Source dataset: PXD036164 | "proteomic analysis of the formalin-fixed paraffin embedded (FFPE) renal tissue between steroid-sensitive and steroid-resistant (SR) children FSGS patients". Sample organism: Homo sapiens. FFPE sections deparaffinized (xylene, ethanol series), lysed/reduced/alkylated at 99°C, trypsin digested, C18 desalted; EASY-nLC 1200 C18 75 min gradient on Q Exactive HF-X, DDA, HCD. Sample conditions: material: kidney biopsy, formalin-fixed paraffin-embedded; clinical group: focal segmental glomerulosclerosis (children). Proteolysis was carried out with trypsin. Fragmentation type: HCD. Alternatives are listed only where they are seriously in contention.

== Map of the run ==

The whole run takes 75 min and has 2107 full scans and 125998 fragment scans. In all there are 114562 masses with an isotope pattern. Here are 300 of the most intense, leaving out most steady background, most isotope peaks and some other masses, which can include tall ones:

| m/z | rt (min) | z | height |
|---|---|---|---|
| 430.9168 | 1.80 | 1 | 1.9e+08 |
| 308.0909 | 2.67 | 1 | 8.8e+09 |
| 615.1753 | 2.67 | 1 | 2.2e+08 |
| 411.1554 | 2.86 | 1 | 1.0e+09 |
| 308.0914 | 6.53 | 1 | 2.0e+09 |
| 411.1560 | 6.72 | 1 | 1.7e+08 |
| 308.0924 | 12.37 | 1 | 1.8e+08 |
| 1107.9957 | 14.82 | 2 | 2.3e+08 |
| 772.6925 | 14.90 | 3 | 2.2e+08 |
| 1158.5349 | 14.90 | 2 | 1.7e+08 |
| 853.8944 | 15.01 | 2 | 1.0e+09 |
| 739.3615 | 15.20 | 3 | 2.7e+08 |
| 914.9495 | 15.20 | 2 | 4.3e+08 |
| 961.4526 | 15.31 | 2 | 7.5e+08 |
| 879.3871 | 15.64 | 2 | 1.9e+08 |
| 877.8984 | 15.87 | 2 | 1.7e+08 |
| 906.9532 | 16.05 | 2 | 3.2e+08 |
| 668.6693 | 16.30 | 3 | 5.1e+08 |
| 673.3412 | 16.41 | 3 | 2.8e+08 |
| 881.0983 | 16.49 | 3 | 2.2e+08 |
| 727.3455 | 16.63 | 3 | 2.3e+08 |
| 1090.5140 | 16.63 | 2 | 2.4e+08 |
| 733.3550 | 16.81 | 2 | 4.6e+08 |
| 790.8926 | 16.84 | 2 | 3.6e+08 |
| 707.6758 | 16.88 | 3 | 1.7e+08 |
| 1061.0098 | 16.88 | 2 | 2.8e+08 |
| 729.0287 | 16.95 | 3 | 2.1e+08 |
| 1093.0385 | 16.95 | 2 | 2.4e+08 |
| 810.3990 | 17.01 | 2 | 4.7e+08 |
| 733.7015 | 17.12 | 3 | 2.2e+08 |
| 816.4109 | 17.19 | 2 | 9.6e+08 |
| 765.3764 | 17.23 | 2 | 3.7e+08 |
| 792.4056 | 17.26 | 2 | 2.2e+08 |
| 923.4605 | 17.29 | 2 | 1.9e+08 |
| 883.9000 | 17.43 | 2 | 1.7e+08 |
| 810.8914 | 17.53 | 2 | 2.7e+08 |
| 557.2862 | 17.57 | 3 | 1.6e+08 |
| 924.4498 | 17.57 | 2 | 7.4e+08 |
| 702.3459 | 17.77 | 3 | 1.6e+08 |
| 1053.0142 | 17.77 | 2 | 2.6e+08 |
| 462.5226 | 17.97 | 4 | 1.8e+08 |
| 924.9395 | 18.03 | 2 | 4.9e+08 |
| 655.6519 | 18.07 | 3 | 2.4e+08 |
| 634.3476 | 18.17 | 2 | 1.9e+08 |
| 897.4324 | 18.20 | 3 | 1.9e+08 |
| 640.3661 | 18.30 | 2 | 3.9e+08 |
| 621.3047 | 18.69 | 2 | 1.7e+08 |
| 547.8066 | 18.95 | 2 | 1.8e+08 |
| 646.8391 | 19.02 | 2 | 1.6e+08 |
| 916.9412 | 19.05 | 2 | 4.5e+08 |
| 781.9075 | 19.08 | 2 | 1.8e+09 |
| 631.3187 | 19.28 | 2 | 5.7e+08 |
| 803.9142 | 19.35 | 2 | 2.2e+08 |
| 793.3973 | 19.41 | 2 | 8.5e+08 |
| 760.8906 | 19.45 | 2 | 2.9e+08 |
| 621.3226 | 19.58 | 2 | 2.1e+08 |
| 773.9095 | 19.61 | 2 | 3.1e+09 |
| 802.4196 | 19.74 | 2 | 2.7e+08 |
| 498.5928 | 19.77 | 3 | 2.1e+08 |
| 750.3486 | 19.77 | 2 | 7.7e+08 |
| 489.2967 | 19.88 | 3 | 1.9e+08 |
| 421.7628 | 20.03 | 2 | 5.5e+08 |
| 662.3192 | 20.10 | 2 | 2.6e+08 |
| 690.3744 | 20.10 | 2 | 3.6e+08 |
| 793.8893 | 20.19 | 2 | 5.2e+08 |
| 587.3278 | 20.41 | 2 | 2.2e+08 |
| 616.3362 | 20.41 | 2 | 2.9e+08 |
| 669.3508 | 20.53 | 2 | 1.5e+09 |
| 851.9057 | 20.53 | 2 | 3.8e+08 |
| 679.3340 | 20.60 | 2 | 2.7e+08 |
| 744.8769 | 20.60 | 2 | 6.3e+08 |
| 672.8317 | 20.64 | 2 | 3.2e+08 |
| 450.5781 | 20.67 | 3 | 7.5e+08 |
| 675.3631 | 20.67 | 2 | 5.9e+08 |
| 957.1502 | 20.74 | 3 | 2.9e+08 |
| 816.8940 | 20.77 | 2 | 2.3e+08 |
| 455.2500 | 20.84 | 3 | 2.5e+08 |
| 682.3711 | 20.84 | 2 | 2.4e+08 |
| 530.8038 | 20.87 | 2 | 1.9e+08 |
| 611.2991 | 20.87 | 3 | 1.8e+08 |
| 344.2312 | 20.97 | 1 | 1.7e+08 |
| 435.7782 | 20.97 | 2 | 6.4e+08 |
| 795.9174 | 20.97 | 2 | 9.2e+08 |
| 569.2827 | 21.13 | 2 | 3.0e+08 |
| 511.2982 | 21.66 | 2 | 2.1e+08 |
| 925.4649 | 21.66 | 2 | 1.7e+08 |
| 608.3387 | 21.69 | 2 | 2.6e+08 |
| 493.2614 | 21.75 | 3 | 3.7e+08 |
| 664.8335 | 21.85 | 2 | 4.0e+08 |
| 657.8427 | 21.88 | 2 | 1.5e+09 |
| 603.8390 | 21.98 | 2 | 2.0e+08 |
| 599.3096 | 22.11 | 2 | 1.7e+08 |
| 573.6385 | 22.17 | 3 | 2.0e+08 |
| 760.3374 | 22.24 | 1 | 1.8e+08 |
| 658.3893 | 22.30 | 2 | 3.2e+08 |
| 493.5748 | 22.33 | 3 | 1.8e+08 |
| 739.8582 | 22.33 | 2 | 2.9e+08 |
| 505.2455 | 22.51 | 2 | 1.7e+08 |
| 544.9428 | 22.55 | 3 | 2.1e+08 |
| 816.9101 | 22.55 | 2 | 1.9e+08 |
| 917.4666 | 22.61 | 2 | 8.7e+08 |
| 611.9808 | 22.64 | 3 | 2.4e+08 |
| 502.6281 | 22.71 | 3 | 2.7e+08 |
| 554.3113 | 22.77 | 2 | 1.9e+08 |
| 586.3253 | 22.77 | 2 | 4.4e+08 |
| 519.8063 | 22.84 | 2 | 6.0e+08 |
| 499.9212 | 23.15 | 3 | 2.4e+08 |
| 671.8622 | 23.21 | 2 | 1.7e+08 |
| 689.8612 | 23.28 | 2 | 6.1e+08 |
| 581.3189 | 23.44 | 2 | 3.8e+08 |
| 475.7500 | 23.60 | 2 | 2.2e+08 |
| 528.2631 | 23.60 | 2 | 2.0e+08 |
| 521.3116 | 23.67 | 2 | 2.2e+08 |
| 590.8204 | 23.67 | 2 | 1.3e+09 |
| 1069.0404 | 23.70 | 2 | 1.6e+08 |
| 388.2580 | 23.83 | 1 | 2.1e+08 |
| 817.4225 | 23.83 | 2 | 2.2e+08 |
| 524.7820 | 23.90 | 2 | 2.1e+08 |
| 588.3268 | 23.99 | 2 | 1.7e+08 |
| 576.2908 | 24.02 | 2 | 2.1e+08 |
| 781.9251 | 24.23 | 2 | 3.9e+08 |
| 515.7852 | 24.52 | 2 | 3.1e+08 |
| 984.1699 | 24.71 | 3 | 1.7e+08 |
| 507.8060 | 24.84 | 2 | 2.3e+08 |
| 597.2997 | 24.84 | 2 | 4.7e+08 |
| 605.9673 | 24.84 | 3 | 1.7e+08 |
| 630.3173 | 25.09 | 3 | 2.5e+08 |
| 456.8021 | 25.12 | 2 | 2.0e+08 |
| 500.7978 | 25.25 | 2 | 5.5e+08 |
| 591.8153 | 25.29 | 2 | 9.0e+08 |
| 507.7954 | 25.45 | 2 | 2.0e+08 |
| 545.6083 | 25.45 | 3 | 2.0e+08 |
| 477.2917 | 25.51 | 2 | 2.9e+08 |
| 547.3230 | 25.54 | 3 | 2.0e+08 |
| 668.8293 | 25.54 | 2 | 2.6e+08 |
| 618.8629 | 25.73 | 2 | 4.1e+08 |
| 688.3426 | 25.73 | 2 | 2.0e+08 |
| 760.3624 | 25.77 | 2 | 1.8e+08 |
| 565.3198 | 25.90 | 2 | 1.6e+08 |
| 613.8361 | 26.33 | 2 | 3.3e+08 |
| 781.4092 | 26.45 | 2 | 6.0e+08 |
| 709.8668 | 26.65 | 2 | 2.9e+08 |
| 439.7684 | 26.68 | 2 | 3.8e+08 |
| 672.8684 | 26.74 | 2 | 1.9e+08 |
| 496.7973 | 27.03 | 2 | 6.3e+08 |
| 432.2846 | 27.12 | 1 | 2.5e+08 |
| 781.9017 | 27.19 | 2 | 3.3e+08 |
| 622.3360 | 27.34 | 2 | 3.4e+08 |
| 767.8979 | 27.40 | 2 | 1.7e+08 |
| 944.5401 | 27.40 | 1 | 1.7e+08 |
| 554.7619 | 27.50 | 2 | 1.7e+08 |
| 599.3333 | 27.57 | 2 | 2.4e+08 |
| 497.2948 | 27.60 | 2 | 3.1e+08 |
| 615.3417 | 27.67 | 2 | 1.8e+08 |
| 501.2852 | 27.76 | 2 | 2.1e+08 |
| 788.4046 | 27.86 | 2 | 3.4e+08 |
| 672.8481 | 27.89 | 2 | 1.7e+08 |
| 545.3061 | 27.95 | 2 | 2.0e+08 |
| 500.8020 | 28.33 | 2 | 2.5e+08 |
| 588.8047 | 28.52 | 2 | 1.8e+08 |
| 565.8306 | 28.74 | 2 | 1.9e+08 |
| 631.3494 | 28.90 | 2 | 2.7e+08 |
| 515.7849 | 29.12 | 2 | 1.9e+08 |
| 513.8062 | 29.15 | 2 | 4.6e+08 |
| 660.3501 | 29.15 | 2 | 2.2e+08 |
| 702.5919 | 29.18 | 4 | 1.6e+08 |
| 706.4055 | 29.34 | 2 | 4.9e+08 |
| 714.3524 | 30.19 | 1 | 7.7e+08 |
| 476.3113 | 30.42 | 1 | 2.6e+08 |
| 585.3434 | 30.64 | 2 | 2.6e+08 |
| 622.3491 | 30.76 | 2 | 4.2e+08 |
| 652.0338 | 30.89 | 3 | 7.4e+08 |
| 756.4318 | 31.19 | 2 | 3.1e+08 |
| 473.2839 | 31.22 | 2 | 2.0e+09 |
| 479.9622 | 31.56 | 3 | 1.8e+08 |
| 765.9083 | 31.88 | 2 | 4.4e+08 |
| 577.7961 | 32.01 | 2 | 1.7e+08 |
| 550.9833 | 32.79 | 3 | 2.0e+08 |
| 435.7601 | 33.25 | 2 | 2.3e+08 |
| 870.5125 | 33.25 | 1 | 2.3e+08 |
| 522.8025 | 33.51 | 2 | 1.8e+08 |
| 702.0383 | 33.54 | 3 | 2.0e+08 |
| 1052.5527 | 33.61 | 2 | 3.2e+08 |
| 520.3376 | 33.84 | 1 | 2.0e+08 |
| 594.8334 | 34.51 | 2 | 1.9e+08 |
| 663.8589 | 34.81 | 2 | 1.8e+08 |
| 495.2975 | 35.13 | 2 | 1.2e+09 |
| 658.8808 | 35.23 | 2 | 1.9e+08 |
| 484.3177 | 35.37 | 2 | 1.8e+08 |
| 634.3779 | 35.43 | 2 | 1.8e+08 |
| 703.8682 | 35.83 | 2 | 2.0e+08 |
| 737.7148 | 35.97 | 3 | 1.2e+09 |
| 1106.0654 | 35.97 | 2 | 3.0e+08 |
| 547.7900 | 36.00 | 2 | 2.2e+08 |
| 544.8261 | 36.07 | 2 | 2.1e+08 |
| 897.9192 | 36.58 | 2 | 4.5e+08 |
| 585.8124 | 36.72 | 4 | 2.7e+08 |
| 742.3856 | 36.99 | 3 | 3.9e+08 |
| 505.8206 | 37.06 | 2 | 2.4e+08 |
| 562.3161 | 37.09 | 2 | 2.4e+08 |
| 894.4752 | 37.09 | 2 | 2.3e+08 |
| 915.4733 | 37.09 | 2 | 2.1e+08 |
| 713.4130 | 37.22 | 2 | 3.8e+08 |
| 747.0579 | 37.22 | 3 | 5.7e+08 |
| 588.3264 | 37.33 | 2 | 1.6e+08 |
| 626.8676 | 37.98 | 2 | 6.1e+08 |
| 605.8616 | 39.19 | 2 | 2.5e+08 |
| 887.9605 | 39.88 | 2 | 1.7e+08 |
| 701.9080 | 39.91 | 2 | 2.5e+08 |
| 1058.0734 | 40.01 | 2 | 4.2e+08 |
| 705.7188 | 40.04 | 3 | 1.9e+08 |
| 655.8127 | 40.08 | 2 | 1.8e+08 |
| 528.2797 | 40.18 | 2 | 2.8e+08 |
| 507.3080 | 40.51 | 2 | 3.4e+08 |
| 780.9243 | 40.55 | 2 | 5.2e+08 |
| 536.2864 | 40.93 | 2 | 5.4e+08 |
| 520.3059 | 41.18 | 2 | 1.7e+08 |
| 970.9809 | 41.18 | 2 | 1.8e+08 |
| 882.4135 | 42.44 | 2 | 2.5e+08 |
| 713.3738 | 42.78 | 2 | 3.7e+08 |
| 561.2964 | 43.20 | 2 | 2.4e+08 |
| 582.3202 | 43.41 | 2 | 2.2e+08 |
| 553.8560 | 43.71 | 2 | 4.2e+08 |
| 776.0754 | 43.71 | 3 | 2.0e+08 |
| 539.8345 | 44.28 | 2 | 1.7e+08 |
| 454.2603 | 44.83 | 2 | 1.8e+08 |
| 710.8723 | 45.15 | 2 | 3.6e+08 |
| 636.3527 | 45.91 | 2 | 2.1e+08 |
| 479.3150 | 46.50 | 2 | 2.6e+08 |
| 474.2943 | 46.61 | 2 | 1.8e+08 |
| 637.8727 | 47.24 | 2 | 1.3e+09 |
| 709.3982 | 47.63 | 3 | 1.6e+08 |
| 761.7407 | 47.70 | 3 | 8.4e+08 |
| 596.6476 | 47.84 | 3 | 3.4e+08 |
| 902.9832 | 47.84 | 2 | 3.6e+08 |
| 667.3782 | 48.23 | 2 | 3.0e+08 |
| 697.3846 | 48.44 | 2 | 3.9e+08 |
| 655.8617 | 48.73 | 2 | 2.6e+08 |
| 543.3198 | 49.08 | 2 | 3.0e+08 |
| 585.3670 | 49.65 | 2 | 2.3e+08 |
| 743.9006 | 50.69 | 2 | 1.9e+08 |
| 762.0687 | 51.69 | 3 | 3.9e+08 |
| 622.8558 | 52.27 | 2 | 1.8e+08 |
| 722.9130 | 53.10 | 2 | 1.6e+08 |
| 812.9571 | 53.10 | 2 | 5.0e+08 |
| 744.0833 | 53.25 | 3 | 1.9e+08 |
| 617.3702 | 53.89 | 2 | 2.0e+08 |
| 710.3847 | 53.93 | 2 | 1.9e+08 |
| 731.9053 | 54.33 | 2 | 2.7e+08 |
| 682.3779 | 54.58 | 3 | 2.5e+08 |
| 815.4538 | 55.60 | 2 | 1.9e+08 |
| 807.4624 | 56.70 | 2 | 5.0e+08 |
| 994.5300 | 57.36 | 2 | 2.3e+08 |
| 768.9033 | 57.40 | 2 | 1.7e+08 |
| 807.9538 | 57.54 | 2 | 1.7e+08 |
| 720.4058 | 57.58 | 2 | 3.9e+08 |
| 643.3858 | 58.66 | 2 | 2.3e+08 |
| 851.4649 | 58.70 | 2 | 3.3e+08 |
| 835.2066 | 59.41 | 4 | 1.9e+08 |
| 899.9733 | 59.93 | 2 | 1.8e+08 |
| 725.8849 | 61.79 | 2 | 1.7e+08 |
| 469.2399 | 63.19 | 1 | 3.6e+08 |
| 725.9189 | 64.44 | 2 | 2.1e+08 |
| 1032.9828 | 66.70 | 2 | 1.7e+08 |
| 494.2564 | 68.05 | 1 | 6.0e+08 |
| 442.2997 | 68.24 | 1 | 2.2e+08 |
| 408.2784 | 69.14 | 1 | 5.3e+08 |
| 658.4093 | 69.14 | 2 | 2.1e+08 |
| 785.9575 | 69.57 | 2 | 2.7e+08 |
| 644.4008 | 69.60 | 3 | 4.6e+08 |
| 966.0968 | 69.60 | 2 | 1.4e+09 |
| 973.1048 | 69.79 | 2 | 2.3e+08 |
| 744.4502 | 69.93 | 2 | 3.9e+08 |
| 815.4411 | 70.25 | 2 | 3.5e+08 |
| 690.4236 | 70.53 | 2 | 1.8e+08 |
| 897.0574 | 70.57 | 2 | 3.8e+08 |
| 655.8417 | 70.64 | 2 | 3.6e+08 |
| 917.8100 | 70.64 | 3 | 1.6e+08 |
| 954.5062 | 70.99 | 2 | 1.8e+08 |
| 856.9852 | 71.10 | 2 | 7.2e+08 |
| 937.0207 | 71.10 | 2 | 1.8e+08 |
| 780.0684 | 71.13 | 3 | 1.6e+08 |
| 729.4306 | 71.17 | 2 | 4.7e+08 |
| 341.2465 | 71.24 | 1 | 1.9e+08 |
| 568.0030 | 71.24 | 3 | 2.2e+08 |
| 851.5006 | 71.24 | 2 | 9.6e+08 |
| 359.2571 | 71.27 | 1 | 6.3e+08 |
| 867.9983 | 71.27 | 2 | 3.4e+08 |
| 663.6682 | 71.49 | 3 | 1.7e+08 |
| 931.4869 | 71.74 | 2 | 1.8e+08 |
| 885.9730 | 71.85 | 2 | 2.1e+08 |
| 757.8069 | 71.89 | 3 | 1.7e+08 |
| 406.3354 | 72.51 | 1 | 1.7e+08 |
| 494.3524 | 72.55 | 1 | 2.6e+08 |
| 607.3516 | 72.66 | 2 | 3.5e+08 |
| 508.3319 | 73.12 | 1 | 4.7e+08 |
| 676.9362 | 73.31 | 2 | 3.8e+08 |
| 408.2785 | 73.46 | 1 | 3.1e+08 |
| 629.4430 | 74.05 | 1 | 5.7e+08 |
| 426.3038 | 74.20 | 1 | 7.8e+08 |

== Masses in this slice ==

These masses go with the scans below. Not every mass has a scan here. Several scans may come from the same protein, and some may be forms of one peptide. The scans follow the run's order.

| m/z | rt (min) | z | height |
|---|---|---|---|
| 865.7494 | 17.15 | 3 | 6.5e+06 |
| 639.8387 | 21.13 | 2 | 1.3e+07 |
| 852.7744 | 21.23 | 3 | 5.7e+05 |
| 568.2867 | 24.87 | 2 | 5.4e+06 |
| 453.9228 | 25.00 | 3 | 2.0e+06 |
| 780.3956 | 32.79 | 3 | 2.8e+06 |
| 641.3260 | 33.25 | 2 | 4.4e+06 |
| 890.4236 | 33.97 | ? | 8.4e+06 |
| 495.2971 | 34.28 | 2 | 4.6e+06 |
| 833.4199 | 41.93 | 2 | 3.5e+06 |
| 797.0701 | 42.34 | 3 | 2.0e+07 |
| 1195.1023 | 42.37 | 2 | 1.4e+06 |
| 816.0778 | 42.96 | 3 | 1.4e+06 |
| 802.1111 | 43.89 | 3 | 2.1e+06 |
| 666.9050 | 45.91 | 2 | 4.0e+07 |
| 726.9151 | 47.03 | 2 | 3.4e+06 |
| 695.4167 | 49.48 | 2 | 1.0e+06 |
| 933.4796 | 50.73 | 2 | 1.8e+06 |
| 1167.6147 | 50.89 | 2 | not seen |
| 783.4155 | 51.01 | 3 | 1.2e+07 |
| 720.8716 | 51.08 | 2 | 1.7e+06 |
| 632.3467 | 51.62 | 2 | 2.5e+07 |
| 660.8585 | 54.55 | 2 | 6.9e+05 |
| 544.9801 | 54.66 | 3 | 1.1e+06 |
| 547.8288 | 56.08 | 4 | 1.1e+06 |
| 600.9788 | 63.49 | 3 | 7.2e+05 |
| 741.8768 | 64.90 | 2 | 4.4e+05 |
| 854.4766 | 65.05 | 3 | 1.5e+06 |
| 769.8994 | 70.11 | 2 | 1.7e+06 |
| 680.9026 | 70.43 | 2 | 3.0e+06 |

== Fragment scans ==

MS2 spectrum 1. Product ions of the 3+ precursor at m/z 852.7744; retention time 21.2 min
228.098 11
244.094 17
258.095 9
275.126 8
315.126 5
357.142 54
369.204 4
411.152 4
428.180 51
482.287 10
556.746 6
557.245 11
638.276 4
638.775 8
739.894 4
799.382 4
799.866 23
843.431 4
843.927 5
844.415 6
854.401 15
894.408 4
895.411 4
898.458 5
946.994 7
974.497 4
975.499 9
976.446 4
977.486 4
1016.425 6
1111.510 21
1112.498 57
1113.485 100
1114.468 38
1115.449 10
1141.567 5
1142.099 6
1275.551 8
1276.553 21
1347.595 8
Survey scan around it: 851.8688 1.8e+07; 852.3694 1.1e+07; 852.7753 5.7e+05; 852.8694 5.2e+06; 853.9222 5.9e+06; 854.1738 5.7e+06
Peaks accounted for: nothing assigned
Match: unknown

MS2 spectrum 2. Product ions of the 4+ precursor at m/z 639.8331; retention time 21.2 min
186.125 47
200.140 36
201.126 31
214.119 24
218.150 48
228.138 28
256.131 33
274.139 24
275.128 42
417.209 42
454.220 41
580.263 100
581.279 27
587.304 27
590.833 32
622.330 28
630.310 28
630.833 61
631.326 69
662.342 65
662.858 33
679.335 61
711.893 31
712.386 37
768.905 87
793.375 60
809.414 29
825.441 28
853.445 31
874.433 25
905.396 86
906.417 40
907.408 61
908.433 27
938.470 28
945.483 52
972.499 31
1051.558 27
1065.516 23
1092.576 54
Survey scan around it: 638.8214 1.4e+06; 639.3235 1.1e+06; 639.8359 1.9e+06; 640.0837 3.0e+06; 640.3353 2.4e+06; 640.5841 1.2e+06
Peaks accounted for: 218.150 y2 | 662.342 y11 2+ | 768.905 y13 2+ | 825.441 y14 2+ | 275.128 b2 | 580.263 b5 | 679.335 b6 | 793.375 b7 | 907.408 b8 | 454.220 b8 2+ | 200.140 y2-H2O | 201.126 y2-NH3
Match: HHAAYVNNLNVTEEK(+14.02)YQEALAK (doubtful, 20%) or HHAAYVNNLNVTE(+14.02)EKYQEALAK (doubtful, 5%) or HHAAYVNNLNVTEEKYQE(+14.02)ALAK (doubtful, 5%) or HHAAYVNNLNVTEE(+14.02)KYQEALAK (doubtful, 5%)

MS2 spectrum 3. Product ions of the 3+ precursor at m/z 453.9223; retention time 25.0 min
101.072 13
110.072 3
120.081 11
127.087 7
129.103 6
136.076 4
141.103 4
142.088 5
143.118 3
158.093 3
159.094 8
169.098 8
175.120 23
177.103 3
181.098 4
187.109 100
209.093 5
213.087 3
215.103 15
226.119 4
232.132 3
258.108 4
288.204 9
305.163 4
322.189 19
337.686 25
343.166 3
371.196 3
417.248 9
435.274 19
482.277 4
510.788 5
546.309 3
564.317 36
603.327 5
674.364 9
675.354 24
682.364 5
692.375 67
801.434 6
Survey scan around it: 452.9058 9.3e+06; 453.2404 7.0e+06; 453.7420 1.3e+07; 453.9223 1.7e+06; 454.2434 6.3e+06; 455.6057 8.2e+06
Peaks accounted for: 175.120 y1 | 288.204 y2 | 417.248 y3 | 682.364 y5 | 482.277 y8 2+ | 510.788 y9 2+ | 158.093 y1-NH3 | 209.093 b2-H2O | 110.072 imm. H
Match: EPLGPALAH(+57.02)ELR (tentative, 40%)

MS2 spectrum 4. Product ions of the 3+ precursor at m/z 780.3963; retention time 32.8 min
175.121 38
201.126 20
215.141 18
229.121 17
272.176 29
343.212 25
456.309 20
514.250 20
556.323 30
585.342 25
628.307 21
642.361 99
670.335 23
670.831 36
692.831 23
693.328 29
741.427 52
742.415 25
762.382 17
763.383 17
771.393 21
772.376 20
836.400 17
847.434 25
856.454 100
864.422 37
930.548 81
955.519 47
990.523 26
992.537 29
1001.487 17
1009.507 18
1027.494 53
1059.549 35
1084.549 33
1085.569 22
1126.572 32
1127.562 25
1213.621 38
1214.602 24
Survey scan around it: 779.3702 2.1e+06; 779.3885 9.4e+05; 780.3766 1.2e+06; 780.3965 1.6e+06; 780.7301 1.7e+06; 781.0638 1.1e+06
Peaks accounted for: 175.121 y1 | 272.176 y2 | 343.212 y3 | 585.342 y5 | 642.361 y6 | 741.427 y7 | 856.454 y8 | 955.519 y9 | 1084.549 y10 | 1213.621 y11 | 864.422 b8 | 1027.494 b9 | 514.250 b9 2+ | 1126.572 b10 | 628.307 b11 2+ | 692.831 b12 2+ | 201.126 int. SL | 229.121 int. VE | 693.328 b12 2+ M+1
Match: KHPDADSLYVEEVDVGEIAPR (confident, 99%)

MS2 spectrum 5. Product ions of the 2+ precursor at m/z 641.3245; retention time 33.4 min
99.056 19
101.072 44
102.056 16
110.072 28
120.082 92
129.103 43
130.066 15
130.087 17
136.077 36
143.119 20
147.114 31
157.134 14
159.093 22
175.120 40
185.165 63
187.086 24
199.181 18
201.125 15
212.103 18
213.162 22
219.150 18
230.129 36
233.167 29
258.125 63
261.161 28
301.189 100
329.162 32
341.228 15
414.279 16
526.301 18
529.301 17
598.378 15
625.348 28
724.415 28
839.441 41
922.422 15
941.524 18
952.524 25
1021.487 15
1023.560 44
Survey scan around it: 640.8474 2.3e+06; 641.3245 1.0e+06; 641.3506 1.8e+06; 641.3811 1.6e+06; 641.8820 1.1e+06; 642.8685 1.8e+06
Peaks accounted for: 147.114 y1 | 261.161 b2 | 1021.487 b8 | 129.103 y1-H2O | 130.087 y1-NH3 | 233.167 a2 | 101.072 imm. Q | 102.056 imm. E | 120.082 imm. F
Match: FLEQSMRENK (tentative, 60%)
Likely co-fragmented peptide: AWALDVAELHR [z=2] - 175.120 y1 | 258.125 b2 | 329.162 b3 | 724.415 y6 | 839.441 y7 | 952.524 y8 | 1023.560 y9

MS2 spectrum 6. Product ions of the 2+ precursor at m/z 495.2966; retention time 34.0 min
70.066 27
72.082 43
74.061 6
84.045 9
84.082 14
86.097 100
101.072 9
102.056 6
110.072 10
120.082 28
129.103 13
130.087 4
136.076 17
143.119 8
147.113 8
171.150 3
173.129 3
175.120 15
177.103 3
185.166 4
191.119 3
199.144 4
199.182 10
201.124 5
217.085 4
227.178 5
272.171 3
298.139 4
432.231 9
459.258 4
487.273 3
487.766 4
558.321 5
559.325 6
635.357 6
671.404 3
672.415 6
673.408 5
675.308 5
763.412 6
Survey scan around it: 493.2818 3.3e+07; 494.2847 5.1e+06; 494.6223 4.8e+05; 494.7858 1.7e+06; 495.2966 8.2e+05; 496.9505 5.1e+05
Peaks accounted for: nothing assigned
Match: unassigned

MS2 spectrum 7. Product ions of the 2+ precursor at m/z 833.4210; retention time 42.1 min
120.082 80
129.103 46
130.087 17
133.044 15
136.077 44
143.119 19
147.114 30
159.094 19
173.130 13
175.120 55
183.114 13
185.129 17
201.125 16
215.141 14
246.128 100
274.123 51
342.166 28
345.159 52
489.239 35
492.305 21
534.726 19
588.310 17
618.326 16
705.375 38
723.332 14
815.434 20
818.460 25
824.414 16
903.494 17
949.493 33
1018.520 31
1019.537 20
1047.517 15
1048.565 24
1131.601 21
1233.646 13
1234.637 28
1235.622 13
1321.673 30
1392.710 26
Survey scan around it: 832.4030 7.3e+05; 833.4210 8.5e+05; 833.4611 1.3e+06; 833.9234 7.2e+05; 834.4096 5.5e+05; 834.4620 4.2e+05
Peaks accounted for: 147.114 y1 | 705.375 y7 | 818.460 y8 | 949.493 y9 | 1048.565 y10 | 1234.637 y12 | 1321.673 y13 | 1392.710 y14 | 274.123 b2 | 345.159 b3 | 129.103 y1-H2O | 130.087 y1-NH3 | 133.044 a1 | 246.128 a2 | 824.414 prec-H2O 2+ | 173.130 int. IS-CO | 183.114 int. IS-H2O | 185.129 int. LA | 201.125 int. IS
Match: C(+57.02)LASGEVMISSLGDVK (confident, 99%)

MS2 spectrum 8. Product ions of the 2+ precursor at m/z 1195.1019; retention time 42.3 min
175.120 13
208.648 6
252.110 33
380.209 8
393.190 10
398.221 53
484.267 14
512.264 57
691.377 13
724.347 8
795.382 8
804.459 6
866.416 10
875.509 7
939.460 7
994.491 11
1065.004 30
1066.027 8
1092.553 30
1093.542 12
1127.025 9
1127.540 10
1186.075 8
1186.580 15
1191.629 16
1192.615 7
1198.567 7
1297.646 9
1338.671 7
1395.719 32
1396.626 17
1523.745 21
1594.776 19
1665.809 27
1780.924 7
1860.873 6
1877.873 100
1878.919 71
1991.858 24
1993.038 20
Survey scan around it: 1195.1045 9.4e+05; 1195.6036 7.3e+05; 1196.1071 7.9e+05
Peaks accounted for: 175.120 y1 | 691.377 y6 | 804.459 y7 | 875.509 y8 | 1092.553 y10 | 1191.629 y11 | 1338.671 y12 | 1395.719 y13 | 1523.745 y14 | 1594.776 y15 | 1665.809 y16 | 939.460 y18 2+ | 1065.004 y20 2+ | 398.221 b3 | 512.264 b4 | 724.347 b6 | 795.382 b7 | 866.416 b8 | 994.491 b9 | 1198.567 b11 | 1297.646 b12 | 1860.873 y18-NH3 | 380.209 b3-H2O | 484.267 a4 | 1186.075 prec-H2O 2+ | 1186.580 prec-NH3 2+ | 252.110 int. HN
Match: FLHNPDAAQGFVGC(+57.02)ALSSTIQR (confident, 99%)

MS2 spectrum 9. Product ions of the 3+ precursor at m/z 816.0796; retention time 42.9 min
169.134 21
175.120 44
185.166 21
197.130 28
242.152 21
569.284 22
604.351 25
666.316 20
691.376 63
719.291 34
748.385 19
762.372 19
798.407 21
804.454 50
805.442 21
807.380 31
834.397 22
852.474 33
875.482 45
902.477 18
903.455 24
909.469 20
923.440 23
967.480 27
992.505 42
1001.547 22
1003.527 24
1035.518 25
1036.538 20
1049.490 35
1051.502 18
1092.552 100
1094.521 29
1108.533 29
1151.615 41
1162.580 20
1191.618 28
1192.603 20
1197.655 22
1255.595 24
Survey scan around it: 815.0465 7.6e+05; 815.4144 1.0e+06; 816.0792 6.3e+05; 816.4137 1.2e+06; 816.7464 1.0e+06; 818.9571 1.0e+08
Compared with scan 8, this peptide measures about 57.03 Da heavier. Recurring here: that scan's y1, y6, y7, y10 and y11. Shifted by that mass: scan 8's b4 to 569.284, b8 to 923.440, b9 to 1051.502, b11 to 1255.595.
Peaks accounted for: 175.120 y1 | 604.351 y5 | 691.376 y6 | 804.454 y7 | 875.482 y8 | 1035.518 y9 | 1092.552 y10 | 1191.618 y11 | 762.372 y14 2+ | 569.284 b4 | 923.440 b8 | 1051.502 b9 | 1108.533 b10 | 1255.595 b11 | 834.397 b7-H2O | 242.152 int. IQ
Match: FLH(+57.02)NPDAAQGFVGC(+57.02)ALSSTIQR (tentative, 55%) or (+57.02)-FLHNPDAAQGFVGC(+57.02)ALSSTIQR (doubtful, 10%)

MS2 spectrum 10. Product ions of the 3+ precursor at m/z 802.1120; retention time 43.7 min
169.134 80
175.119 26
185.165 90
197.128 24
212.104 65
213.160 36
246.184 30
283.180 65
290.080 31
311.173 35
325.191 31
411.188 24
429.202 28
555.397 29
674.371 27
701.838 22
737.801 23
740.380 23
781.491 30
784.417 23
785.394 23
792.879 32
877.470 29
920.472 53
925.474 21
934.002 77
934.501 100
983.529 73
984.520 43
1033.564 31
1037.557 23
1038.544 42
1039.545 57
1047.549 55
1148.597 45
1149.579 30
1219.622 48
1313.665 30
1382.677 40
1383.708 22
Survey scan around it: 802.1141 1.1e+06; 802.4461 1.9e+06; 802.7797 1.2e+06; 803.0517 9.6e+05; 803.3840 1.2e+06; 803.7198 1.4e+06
Peaks accounted for: nothing assigned
Match: unknown

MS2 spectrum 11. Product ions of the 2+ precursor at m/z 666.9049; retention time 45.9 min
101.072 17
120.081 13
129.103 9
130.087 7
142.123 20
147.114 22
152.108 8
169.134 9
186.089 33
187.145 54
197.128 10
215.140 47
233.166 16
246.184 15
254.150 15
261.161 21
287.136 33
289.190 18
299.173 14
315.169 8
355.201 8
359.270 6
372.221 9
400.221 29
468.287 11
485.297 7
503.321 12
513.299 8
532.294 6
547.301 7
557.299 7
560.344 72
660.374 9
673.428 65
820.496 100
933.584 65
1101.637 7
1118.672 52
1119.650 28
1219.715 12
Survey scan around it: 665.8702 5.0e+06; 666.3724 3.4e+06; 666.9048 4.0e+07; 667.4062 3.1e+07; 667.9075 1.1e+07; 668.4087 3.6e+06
Peaks accounted for: 147.114 y1 | 246.184 y2 | 359.270 y3 | 503.321 y5 | 560.344 y6 | 673.428 y7 | 820.496 y8 | 933.584 y9 | 1118.672 y11 | 1219.715 y12 | 215.140 b2 | 400.221 b4 | 513.299 b5 | 660.374 b6 | 129.103 y1-H2O | 130.087 y1-NH3 | 1101.637 y11-NH3 | 197.128 b2-H2O | 254.150 b3-H2O | 187.145 a2 | 186.089 int. GQ | 233.166 int. LF-CO | 261.161 int. LF | 287.136 int. TGQ | 299.173 int. GQL | 315.169 int. LGGS | 101.072 imm. Q | 120.081 imm. F
Match: LTGQLFLGGSIVK (confident, 99%)

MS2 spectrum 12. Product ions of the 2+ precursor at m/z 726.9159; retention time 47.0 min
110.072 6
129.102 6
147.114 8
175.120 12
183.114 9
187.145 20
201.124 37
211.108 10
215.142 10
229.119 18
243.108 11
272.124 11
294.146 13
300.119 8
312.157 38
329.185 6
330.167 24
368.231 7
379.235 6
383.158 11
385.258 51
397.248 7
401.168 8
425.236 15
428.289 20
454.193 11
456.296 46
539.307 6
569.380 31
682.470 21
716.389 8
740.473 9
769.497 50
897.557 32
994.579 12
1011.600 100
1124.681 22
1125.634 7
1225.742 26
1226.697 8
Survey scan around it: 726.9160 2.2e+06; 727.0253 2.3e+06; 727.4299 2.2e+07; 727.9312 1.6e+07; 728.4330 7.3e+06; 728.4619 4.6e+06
Peaks accounted for: 147.114 y1 | 428.289 y4 | 740.473 y7 | 300.119 b3 | 401.168 b4 | 129.102 y1-H2O | 383.158 b4-H2O | 454.193 b5-H2O | 272.124 a3
Match: (+27.99)-GDVTAQIALQPALK (tentative, 40%)

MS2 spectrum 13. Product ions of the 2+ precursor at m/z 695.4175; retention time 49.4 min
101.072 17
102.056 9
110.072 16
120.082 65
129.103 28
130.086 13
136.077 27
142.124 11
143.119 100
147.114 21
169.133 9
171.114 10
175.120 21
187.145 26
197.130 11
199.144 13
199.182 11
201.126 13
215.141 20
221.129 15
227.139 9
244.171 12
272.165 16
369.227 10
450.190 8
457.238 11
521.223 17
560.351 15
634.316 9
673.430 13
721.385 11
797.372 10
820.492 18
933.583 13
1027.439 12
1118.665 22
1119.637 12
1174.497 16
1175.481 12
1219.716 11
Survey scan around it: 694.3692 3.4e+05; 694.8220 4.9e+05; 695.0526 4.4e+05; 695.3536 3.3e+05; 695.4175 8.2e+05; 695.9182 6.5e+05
Relative to scan 11, the neutral mass is about 57.03 Da heavier. Shared peaks include that scan's y1, y6, y7, y8, y9, y11 and y12. Shifted by that mass: scan 11's b2 to 272.165, b4 to 457.238.
Peaks accounted for: 147.114 y1 | 560.351 y6 | 673.430 y7 | 820.492 y8 | 933.583 y9 | 1118.665 y11 | 1219.716 y12 | 171.114 b1 | 272.165 b2 | 457.238 b4 | 129.103 y1-H2O | 130.086 y1-NH3 | 143.119 a1 | 244.171 a2 | 201.126 int. SI | 101.072 imm. Q | 120.082 imm. F
Match: (+57.02)-LTGQLFLGGSIVK (fairly confident, 85%)

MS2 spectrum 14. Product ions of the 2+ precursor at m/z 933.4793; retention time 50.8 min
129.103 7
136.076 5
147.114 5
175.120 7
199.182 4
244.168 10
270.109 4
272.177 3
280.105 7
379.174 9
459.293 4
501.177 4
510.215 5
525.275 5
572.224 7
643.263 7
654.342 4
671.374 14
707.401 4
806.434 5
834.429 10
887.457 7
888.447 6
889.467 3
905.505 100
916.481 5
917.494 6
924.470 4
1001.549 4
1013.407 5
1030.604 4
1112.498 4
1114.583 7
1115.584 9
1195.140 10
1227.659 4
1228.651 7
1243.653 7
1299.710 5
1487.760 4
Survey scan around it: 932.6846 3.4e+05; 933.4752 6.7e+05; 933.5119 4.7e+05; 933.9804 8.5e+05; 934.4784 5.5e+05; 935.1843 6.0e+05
Peaks accounted for: 175.120 y1 | 1243.653 y11 | 1487.760 y13 | 280.105 b2 | 379.174 b3 | 510.215 b4 | 924.470 prec-H2O 2+
Match: (+27.99)-HNVMISTEWAAPNVLR (tentative, 40%)

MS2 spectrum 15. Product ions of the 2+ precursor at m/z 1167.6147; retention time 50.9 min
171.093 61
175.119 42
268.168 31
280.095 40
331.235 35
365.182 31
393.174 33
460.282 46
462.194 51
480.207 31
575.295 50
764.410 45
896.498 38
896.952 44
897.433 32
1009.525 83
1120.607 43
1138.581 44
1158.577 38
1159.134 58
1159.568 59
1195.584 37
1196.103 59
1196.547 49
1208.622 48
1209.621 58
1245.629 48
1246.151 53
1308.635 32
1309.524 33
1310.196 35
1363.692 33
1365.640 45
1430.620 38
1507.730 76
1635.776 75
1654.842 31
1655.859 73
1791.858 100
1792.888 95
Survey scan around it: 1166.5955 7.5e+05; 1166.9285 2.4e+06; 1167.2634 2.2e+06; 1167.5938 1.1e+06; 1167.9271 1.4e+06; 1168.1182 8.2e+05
Peaks accounted for: 175.119 y1 | 764.410 y6 | 1120.607 y9 | 1363.692 y11 | 1507.730 y13 | 1635.776 y14 | 1791.858 y16 | 268.168 b3-H2O | 1158.577 prec-H2O 2+
Match: LTAASVGVQGSGWGWLGFNK(+14.02)ER (doubtful, 25%) or LTAASVGVQGSGWGWLGFNKE(+14.02)R (doubtful, 10%)

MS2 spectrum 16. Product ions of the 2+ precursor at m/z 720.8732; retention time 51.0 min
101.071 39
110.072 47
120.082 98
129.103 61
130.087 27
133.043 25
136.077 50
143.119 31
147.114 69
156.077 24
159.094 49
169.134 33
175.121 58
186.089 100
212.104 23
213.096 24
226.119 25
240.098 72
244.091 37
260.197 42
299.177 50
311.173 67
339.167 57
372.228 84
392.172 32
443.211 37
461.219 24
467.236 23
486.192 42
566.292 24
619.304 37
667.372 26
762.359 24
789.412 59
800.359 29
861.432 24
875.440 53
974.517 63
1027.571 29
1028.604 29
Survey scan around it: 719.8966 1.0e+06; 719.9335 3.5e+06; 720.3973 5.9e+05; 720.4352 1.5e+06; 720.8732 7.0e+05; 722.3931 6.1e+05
Peaks accounted for: 147.114 y1 | 260.197 y2 | 762.359 y6 | 875.440 y7 | 974.517 y8 | 240.098 b3 | 339.167 b4 | 566.292 b6 | 129.103 y1-H2O | 130.087 y1-NH3 | 212.104 a3 | 311.173 a4 | 101.071 imm. Q
Match: (+27.99)-GGPVQVLEDEELK (fairly confident, 90%)

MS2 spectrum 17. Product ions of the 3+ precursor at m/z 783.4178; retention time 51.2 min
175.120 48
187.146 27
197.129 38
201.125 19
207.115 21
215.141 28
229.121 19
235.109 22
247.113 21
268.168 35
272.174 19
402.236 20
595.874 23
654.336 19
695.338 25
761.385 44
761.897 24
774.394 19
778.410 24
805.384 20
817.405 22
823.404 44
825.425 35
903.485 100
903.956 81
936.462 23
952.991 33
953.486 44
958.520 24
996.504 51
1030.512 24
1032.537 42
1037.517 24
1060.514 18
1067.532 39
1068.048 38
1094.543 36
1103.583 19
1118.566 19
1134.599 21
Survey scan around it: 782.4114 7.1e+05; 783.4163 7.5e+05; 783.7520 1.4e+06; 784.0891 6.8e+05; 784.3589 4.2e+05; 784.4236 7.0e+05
Peaks accounted for: 175.120 y1 | 778.410 y6 | 1134.599 y9 | 761.385 y13 2+ | 825.425 y14 2+ | 952.991 y17 2+ | 996.504 y18 2+ | 1067.532 y20 2+ | 215.141 b2 | 197.129 b2-H2O | 268.168 b3-H2O | 187.146 a2 | 953.486 y17 2+ M+1
Match: LTAASVGVQGSGWGWLGFNK(+14.02)E(+14.02)R (doubtful, 35%)

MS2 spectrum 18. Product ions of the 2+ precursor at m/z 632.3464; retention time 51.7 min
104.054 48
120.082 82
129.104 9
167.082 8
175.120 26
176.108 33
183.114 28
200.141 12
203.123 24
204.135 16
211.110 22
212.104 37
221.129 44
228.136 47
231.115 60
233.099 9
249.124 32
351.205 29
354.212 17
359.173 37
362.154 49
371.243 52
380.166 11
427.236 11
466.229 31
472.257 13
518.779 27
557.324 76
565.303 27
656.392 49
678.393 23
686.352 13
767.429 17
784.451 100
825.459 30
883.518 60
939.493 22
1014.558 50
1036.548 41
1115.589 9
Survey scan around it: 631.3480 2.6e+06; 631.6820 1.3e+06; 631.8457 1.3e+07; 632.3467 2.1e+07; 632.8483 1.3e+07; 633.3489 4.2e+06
Peaks accounted for: 204.135 y2 | 351.205 y3 | 466.229 y4 | 565.303 y5 | 678.393 y6 | 825.459 y7 | 939.493 y8 | 1036.548 y9 | 518.779 y9 2+ | 228.136 b2 | 129.104 y1-H2O | 211.110 b2-NH3 | 200.141 a2 | 359.173 int. PNF | 472.257 int. PNFL | 686.352 int. PNFLVD | 120.082 imm. F
Match: LNPNFLVDFGK (confident, 99%)
Likely co-fragmented peptide: FTMVQVWPVR [z=2] - 175.120 y1 | 249.124 b2 | 371.243 y3 | 380.166 b3 | 557.324 y4 | 656.392 y5 | 784.451 y6 | 883.518 y7 | 1014.558 y8

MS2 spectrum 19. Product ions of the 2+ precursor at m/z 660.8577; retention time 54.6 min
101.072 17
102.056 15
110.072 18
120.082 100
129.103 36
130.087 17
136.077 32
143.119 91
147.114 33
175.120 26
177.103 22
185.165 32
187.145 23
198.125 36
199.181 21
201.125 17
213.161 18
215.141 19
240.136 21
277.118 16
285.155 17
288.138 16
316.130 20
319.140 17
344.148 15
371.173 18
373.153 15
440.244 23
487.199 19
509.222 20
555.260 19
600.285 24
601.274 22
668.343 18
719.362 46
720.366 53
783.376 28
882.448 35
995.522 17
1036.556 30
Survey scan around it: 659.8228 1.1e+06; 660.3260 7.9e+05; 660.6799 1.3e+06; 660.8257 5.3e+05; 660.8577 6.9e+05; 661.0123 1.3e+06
Peaks accounted for: nothing assigned
Match: not identified

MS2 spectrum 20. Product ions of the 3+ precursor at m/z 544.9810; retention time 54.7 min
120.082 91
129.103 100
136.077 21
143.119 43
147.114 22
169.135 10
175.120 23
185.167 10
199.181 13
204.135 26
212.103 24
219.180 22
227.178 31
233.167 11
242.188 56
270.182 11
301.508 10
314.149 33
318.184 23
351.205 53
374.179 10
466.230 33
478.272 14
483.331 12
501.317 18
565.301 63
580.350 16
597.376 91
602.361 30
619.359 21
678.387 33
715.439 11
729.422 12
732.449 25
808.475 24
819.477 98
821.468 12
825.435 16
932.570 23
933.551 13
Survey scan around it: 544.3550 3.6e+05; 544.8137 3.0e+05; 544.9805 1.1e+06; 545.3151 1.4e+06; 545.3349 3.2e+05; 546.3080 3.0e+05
Against scan 18, the neutral mass is about 369.24 Da heavier. Shared peaks include scan 18's y2, y3, y4, y5 and y6. Shifted by that mass: scan 18's b2 to 597.376 (b6 here).
Peaks accounted for: 147.114 y1 | 204.135 y2 | 351.205 y3 | 466.230 y4 | 565.301 y5 | 678.387 y6 | 483.331 b5 | 597.376 b6 | 808.475 b8 | 478.272 b9 2+ | 129.103 y1-H2O | 233.167 b5-H2O 2+ | 580.350 b6-NH3 | 212.103 int. NP | 120.082 imm. F
Match: GGLK(+14.02)LNPNFLVDFGK (fairly confident, 85%)

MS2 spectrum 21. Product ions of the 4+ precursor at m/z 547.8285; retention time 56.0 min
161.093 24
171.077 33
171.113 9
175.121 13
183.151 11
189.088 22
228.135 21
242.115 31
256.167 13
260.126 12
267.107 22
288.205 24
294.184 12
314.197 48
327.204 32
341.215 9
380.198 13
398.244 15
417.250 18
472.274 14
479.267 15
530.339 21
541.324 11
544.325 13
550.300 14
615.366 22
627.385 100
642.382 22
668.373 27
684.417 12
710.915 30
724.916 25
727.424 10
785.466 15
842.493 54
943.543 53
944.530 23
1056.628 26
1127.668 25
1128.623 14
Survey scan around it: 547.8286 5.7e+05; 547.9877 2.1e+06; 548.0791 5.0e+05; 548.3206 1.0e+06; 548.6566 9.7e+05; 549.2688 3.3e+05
Peaks accounted for: 175.121 y1 | 288.205 y2 | 417.250 y3 | 530.339 y4 | 627.385 y5 | 314.197 y5 2+ | 684.417 y12 2+ | 267.107 b2 | 380.198 b3 | 479.267 b4 | 668.373 b12 2+ | 724.916 b13 2+
Match: HEIVQTLSLK(+14.02)DGLIPLEIR (leaning, 65%) or HEIVQTLSLKD(+14.02)GLIPLEIR (doubtful, 20%)

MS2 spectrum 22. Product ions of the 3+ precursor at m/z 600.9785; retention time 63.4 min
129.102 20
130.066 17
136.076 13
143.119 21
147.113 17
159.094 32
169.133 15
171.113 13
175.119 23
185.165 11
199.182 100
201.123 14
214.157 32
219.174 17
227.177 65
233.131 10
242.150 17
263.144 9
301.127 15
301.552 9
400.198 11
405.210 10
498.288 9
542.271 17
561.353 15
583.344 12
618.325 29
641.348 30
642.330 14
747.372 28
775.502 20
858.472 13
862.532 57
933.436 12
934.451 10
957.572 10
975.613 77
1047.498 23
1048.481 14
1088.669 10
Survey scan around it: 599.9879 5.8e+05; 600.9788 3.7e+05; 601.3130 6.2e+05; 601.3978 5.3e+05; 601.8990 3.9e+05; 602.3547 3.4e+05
Peaks accounted for: 175.119 y1 | 405.210 y3 | 618.325 y5 | 747.372 y6 | 933.436 y7 | 1047.498 y8 | 242.150 b2 | 542.271 b4 | 641.348 b5 | 214.157 a2 | 400.198 int. WNV | 159.094 imm. W
Match: (+57.02)-AIWNVINWENVTER (leaning, 70%)

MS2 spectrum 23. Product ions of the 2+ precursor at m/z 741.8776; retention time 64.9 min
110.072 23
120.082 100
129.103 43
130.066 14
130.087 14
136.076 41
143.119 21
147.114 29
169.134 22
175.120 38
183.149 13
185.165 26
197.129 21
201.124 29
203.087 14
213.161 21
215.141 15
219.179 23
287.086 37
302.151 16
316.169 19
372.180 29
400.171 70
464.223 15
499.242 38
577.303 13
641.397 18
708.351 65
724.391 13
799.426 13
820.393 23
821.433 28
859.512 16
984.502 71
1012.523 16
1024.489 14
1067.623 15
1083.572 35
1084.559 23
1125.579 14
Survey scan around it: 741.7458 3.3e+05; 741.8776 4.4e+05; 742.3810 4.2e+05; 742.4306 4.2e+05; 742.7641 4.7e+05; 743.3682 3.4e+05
Peaks accounted for: 175.120 y1 | 708.351 y5 | 821.433 y6 | 984.502 y7 | 1083.572 y8 | 287.086 b2 | 400.171 b3 | 499.242 b4 | 372.180 a3 | 185.165 int. IV-CO | 213.161 int. IV | 136.076 imm. Y
Match: (+27.99)-EEIVYLPC(+57.02)IYR (fairly confident, 90%)

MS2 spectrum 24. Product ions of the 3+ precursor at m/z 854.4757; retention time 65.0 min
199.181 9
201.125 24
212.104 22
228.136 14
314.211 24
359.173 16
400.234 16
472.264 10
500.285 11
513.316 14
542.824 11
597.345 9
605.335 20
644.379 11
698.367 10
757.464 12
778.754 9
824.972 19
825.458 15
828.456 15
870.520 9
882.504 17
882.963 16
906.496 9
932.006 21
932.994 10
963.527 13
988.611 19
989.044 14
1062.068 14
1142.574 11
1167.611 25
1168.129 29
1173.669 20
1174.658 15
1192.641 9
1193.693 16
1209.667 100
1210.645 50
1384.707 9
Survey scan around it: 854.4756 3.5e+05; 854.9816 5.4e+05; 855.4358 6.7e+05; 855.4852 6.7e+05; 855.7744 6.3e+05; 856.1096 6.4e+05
Peaks accounted for: 963.527 y9 | 1173.669 y11 | 824.972 y15 2+ | 932.006 y17 2+ | 1062.068 y19 2+ | 1167.611 y21 2+ | 778.754 y21 3+ | 228.136 b2 | 828.456 b15 2+
Match: LNPNFLVDFGK(+14.02)EPLGPALAHELR (doubtful, 25%) or LNPNFLVDFGKE(+14.02)PLGPALAHELR (doubtful, 10%)

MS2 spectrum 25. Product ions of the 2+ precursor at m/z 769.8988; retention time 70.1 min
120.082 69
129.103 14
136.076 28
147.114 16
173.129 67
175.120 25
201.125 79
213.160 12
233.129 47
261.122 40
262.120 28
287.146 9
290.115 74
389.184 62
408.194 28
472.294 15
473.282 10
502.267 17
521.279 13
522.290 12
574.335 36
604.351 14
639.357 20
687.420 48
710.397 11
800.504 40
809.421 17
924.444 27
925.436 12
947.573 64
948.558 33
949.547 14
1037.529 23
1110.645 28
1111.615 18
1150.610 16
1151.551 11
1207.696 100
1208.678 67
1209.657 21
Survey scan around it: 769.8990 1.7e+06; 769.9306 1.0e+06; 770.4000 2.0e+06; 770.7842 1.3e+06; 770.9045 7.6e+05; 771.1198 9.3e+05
Peaks accounted for: 147.114 y1 | 522.290 y4 | 924.444 y8 | 1037.529 y9 | 1150.610 y10 | 290.115 b3 | 389.184 b4 | 502.267 b5 | 129.103 y1-H2O | 262.120 a3 | 120.082 imm. F
Match: (+27.99)-GGFVLLDGETFEVK (tentative, 40%)

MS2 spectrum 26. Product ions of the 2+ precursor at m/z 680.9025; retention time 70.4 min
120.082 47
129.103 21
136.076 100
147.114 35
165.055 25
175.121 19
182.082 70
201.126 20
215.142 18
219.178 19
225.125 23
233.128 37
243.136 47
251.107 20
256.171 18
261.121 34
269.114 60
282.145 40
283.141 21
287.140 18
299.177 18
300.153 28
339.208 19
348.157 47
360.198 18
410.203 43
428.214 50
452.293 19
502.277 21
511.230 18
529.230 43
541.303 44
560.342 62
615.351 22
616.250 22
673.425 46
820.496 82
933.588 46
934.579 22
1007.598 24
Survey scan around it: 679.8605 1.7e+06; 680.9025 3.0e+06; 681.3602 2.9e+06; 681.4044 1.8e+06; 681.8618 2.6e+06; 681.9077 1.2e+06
Compared with scan 11, this peptide measures about 28.00 Da heavier. Recurring here: that scan's y1, y6, y7, y8 and y9. Shifted by that mass: that scan's b2 to 243.136, b4 to 428.214, b5 to 541.303.
Peaks accounted for: 147.114 y1 | 560.342 y6 | 673.425 y7 | 820.496 y8 | 933.588 y9 | 243.136 b2 | 300.153 b3 | 428.214 b4 | 541.303 b5 | 129.103 y1-H2O | 225.125 b2-H2O | 282.145 b3-H2O | 410.203 b4-H2O | 215.142 a2 | 201.126 int. SI | 120.082 imm. F
Match: (+27.99)-LTGQLFLGGSIVK (fairly confident, 90%)

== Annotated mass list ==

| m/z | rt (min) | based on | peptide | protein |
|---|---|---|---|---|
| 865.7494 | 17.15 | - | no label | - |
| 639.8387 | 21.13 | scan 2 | HHAAYVNNLNVTEEK(+14.02)YQEALAK (only a guess) | SOD2, if the peptide is right |
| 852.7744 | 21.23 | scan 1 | no label | - |
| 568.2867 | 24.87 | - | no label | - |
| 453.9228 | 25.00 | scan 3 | EPLGPALAH(+57.02)ELR (only a guess) | SELENBP1, if the peptide is right |
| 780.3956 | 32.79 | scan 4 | KHPDADSLYVEEVDVGEIAPR | AIMP1 |
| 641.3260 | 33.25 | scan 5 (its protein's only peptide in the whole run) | FLEQSMRENK (uncertain) | ARHGEF17, if the peptide is right (rests on one peptide) |
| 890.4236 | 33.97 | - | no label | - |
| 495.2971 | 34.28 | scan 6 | no label | - |
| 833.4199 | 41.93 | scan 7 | C(+57.02)LASGEVMISSLGDVK | SELENBP1 |
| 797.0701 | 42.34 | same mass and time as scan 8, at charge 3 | FLHNPDAAQGFVGC(+57.02)ALSSTIQR | SELENBP1 |
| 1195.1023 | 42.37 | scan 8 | FLHNPDAAQGFVGC(+57.02)ALSSTIQR | SELENBP1 |
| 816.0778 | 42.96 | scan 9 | FLH(+57.02)NPDAAQGFVGC(+57.02)ALSSTIQR (uncertain) | SELENBP1, if the peptide is right |
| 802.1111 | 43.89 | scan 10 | no label | - |
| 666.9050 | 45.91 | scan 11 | LTGQLFLGGSIVK | SELENBP1 |
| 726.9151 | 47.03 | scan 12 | (+27.99)-GDVTAQIALQPALK (only a guess) | SOD2, if the peptide is right |
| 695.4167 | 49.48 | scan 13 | (+57.02)-LTGQLFLGGSIVK | SELENBP1 |
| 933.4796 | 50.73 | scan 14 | (+27.99)-HNVMISTEWAAPNVLR (only a guess) | SELENBP1, if the peptide is right |
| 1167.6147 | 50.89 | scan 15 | LTAASVGVQGSGWGWLGFNK(+14.02)ER (only a guess) | SOD2, if the peptide is right |
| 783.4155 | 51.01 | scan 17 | LTAASVGVQGSGWGWLGFNK(+14.02)E(+14.02)R (only a guess) | SOD2, if the peptide is right |
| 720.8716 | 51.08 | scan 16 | (+27.99)-GGPVQVLEDEELK | SELENBP1 |
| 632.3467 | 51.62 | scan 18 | LNPNFLVDFGK | SELENBP1 |
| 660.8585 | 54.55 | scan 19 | no label | - |
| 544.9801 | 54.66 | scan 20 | GGLK(+14.02)LNPNFLVDFGK | SELENBP1 |
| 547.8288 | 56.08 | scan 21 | HEIVQTLSLK(+14.02)DGLIPLEIR (site uncertain) | SELENBP1 |
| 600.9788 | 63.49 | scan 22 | (+57.02)-AIWNVINWENVTER (uncertain) | SOD2, if the peptide is right |
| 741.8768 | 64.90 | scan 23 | (+27.99)-EEIVYLPC(+57.02)IYR | SELENBP1 |
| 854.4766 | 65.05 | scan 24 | LNPNFLVDFGK(+14.02)EPLGPALAHELR (only a guess) | SELENBP1, if the peptide is right |
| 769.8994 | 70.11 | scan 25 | (+27.99)-GGFVLLDGETFEVK (only a guess) | SELENBP1, if the peptide is right |
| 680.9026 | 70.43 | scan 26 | (+27.99)-LTGQLFLGGSIVK | SELENBP1 |

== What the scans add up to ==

- Scans 7, 8, 11, 13, 16, 18, 20, 21, 23 and 26: 8 peptides of Methanethiol oxidase (SELENBP1, Q13228). These scans cover residues 24-34, 141-156, 236-276, 345-370 and 434-448 of its 472 residues. Scans 3, 9, 14, 24 and 25 may belong here too.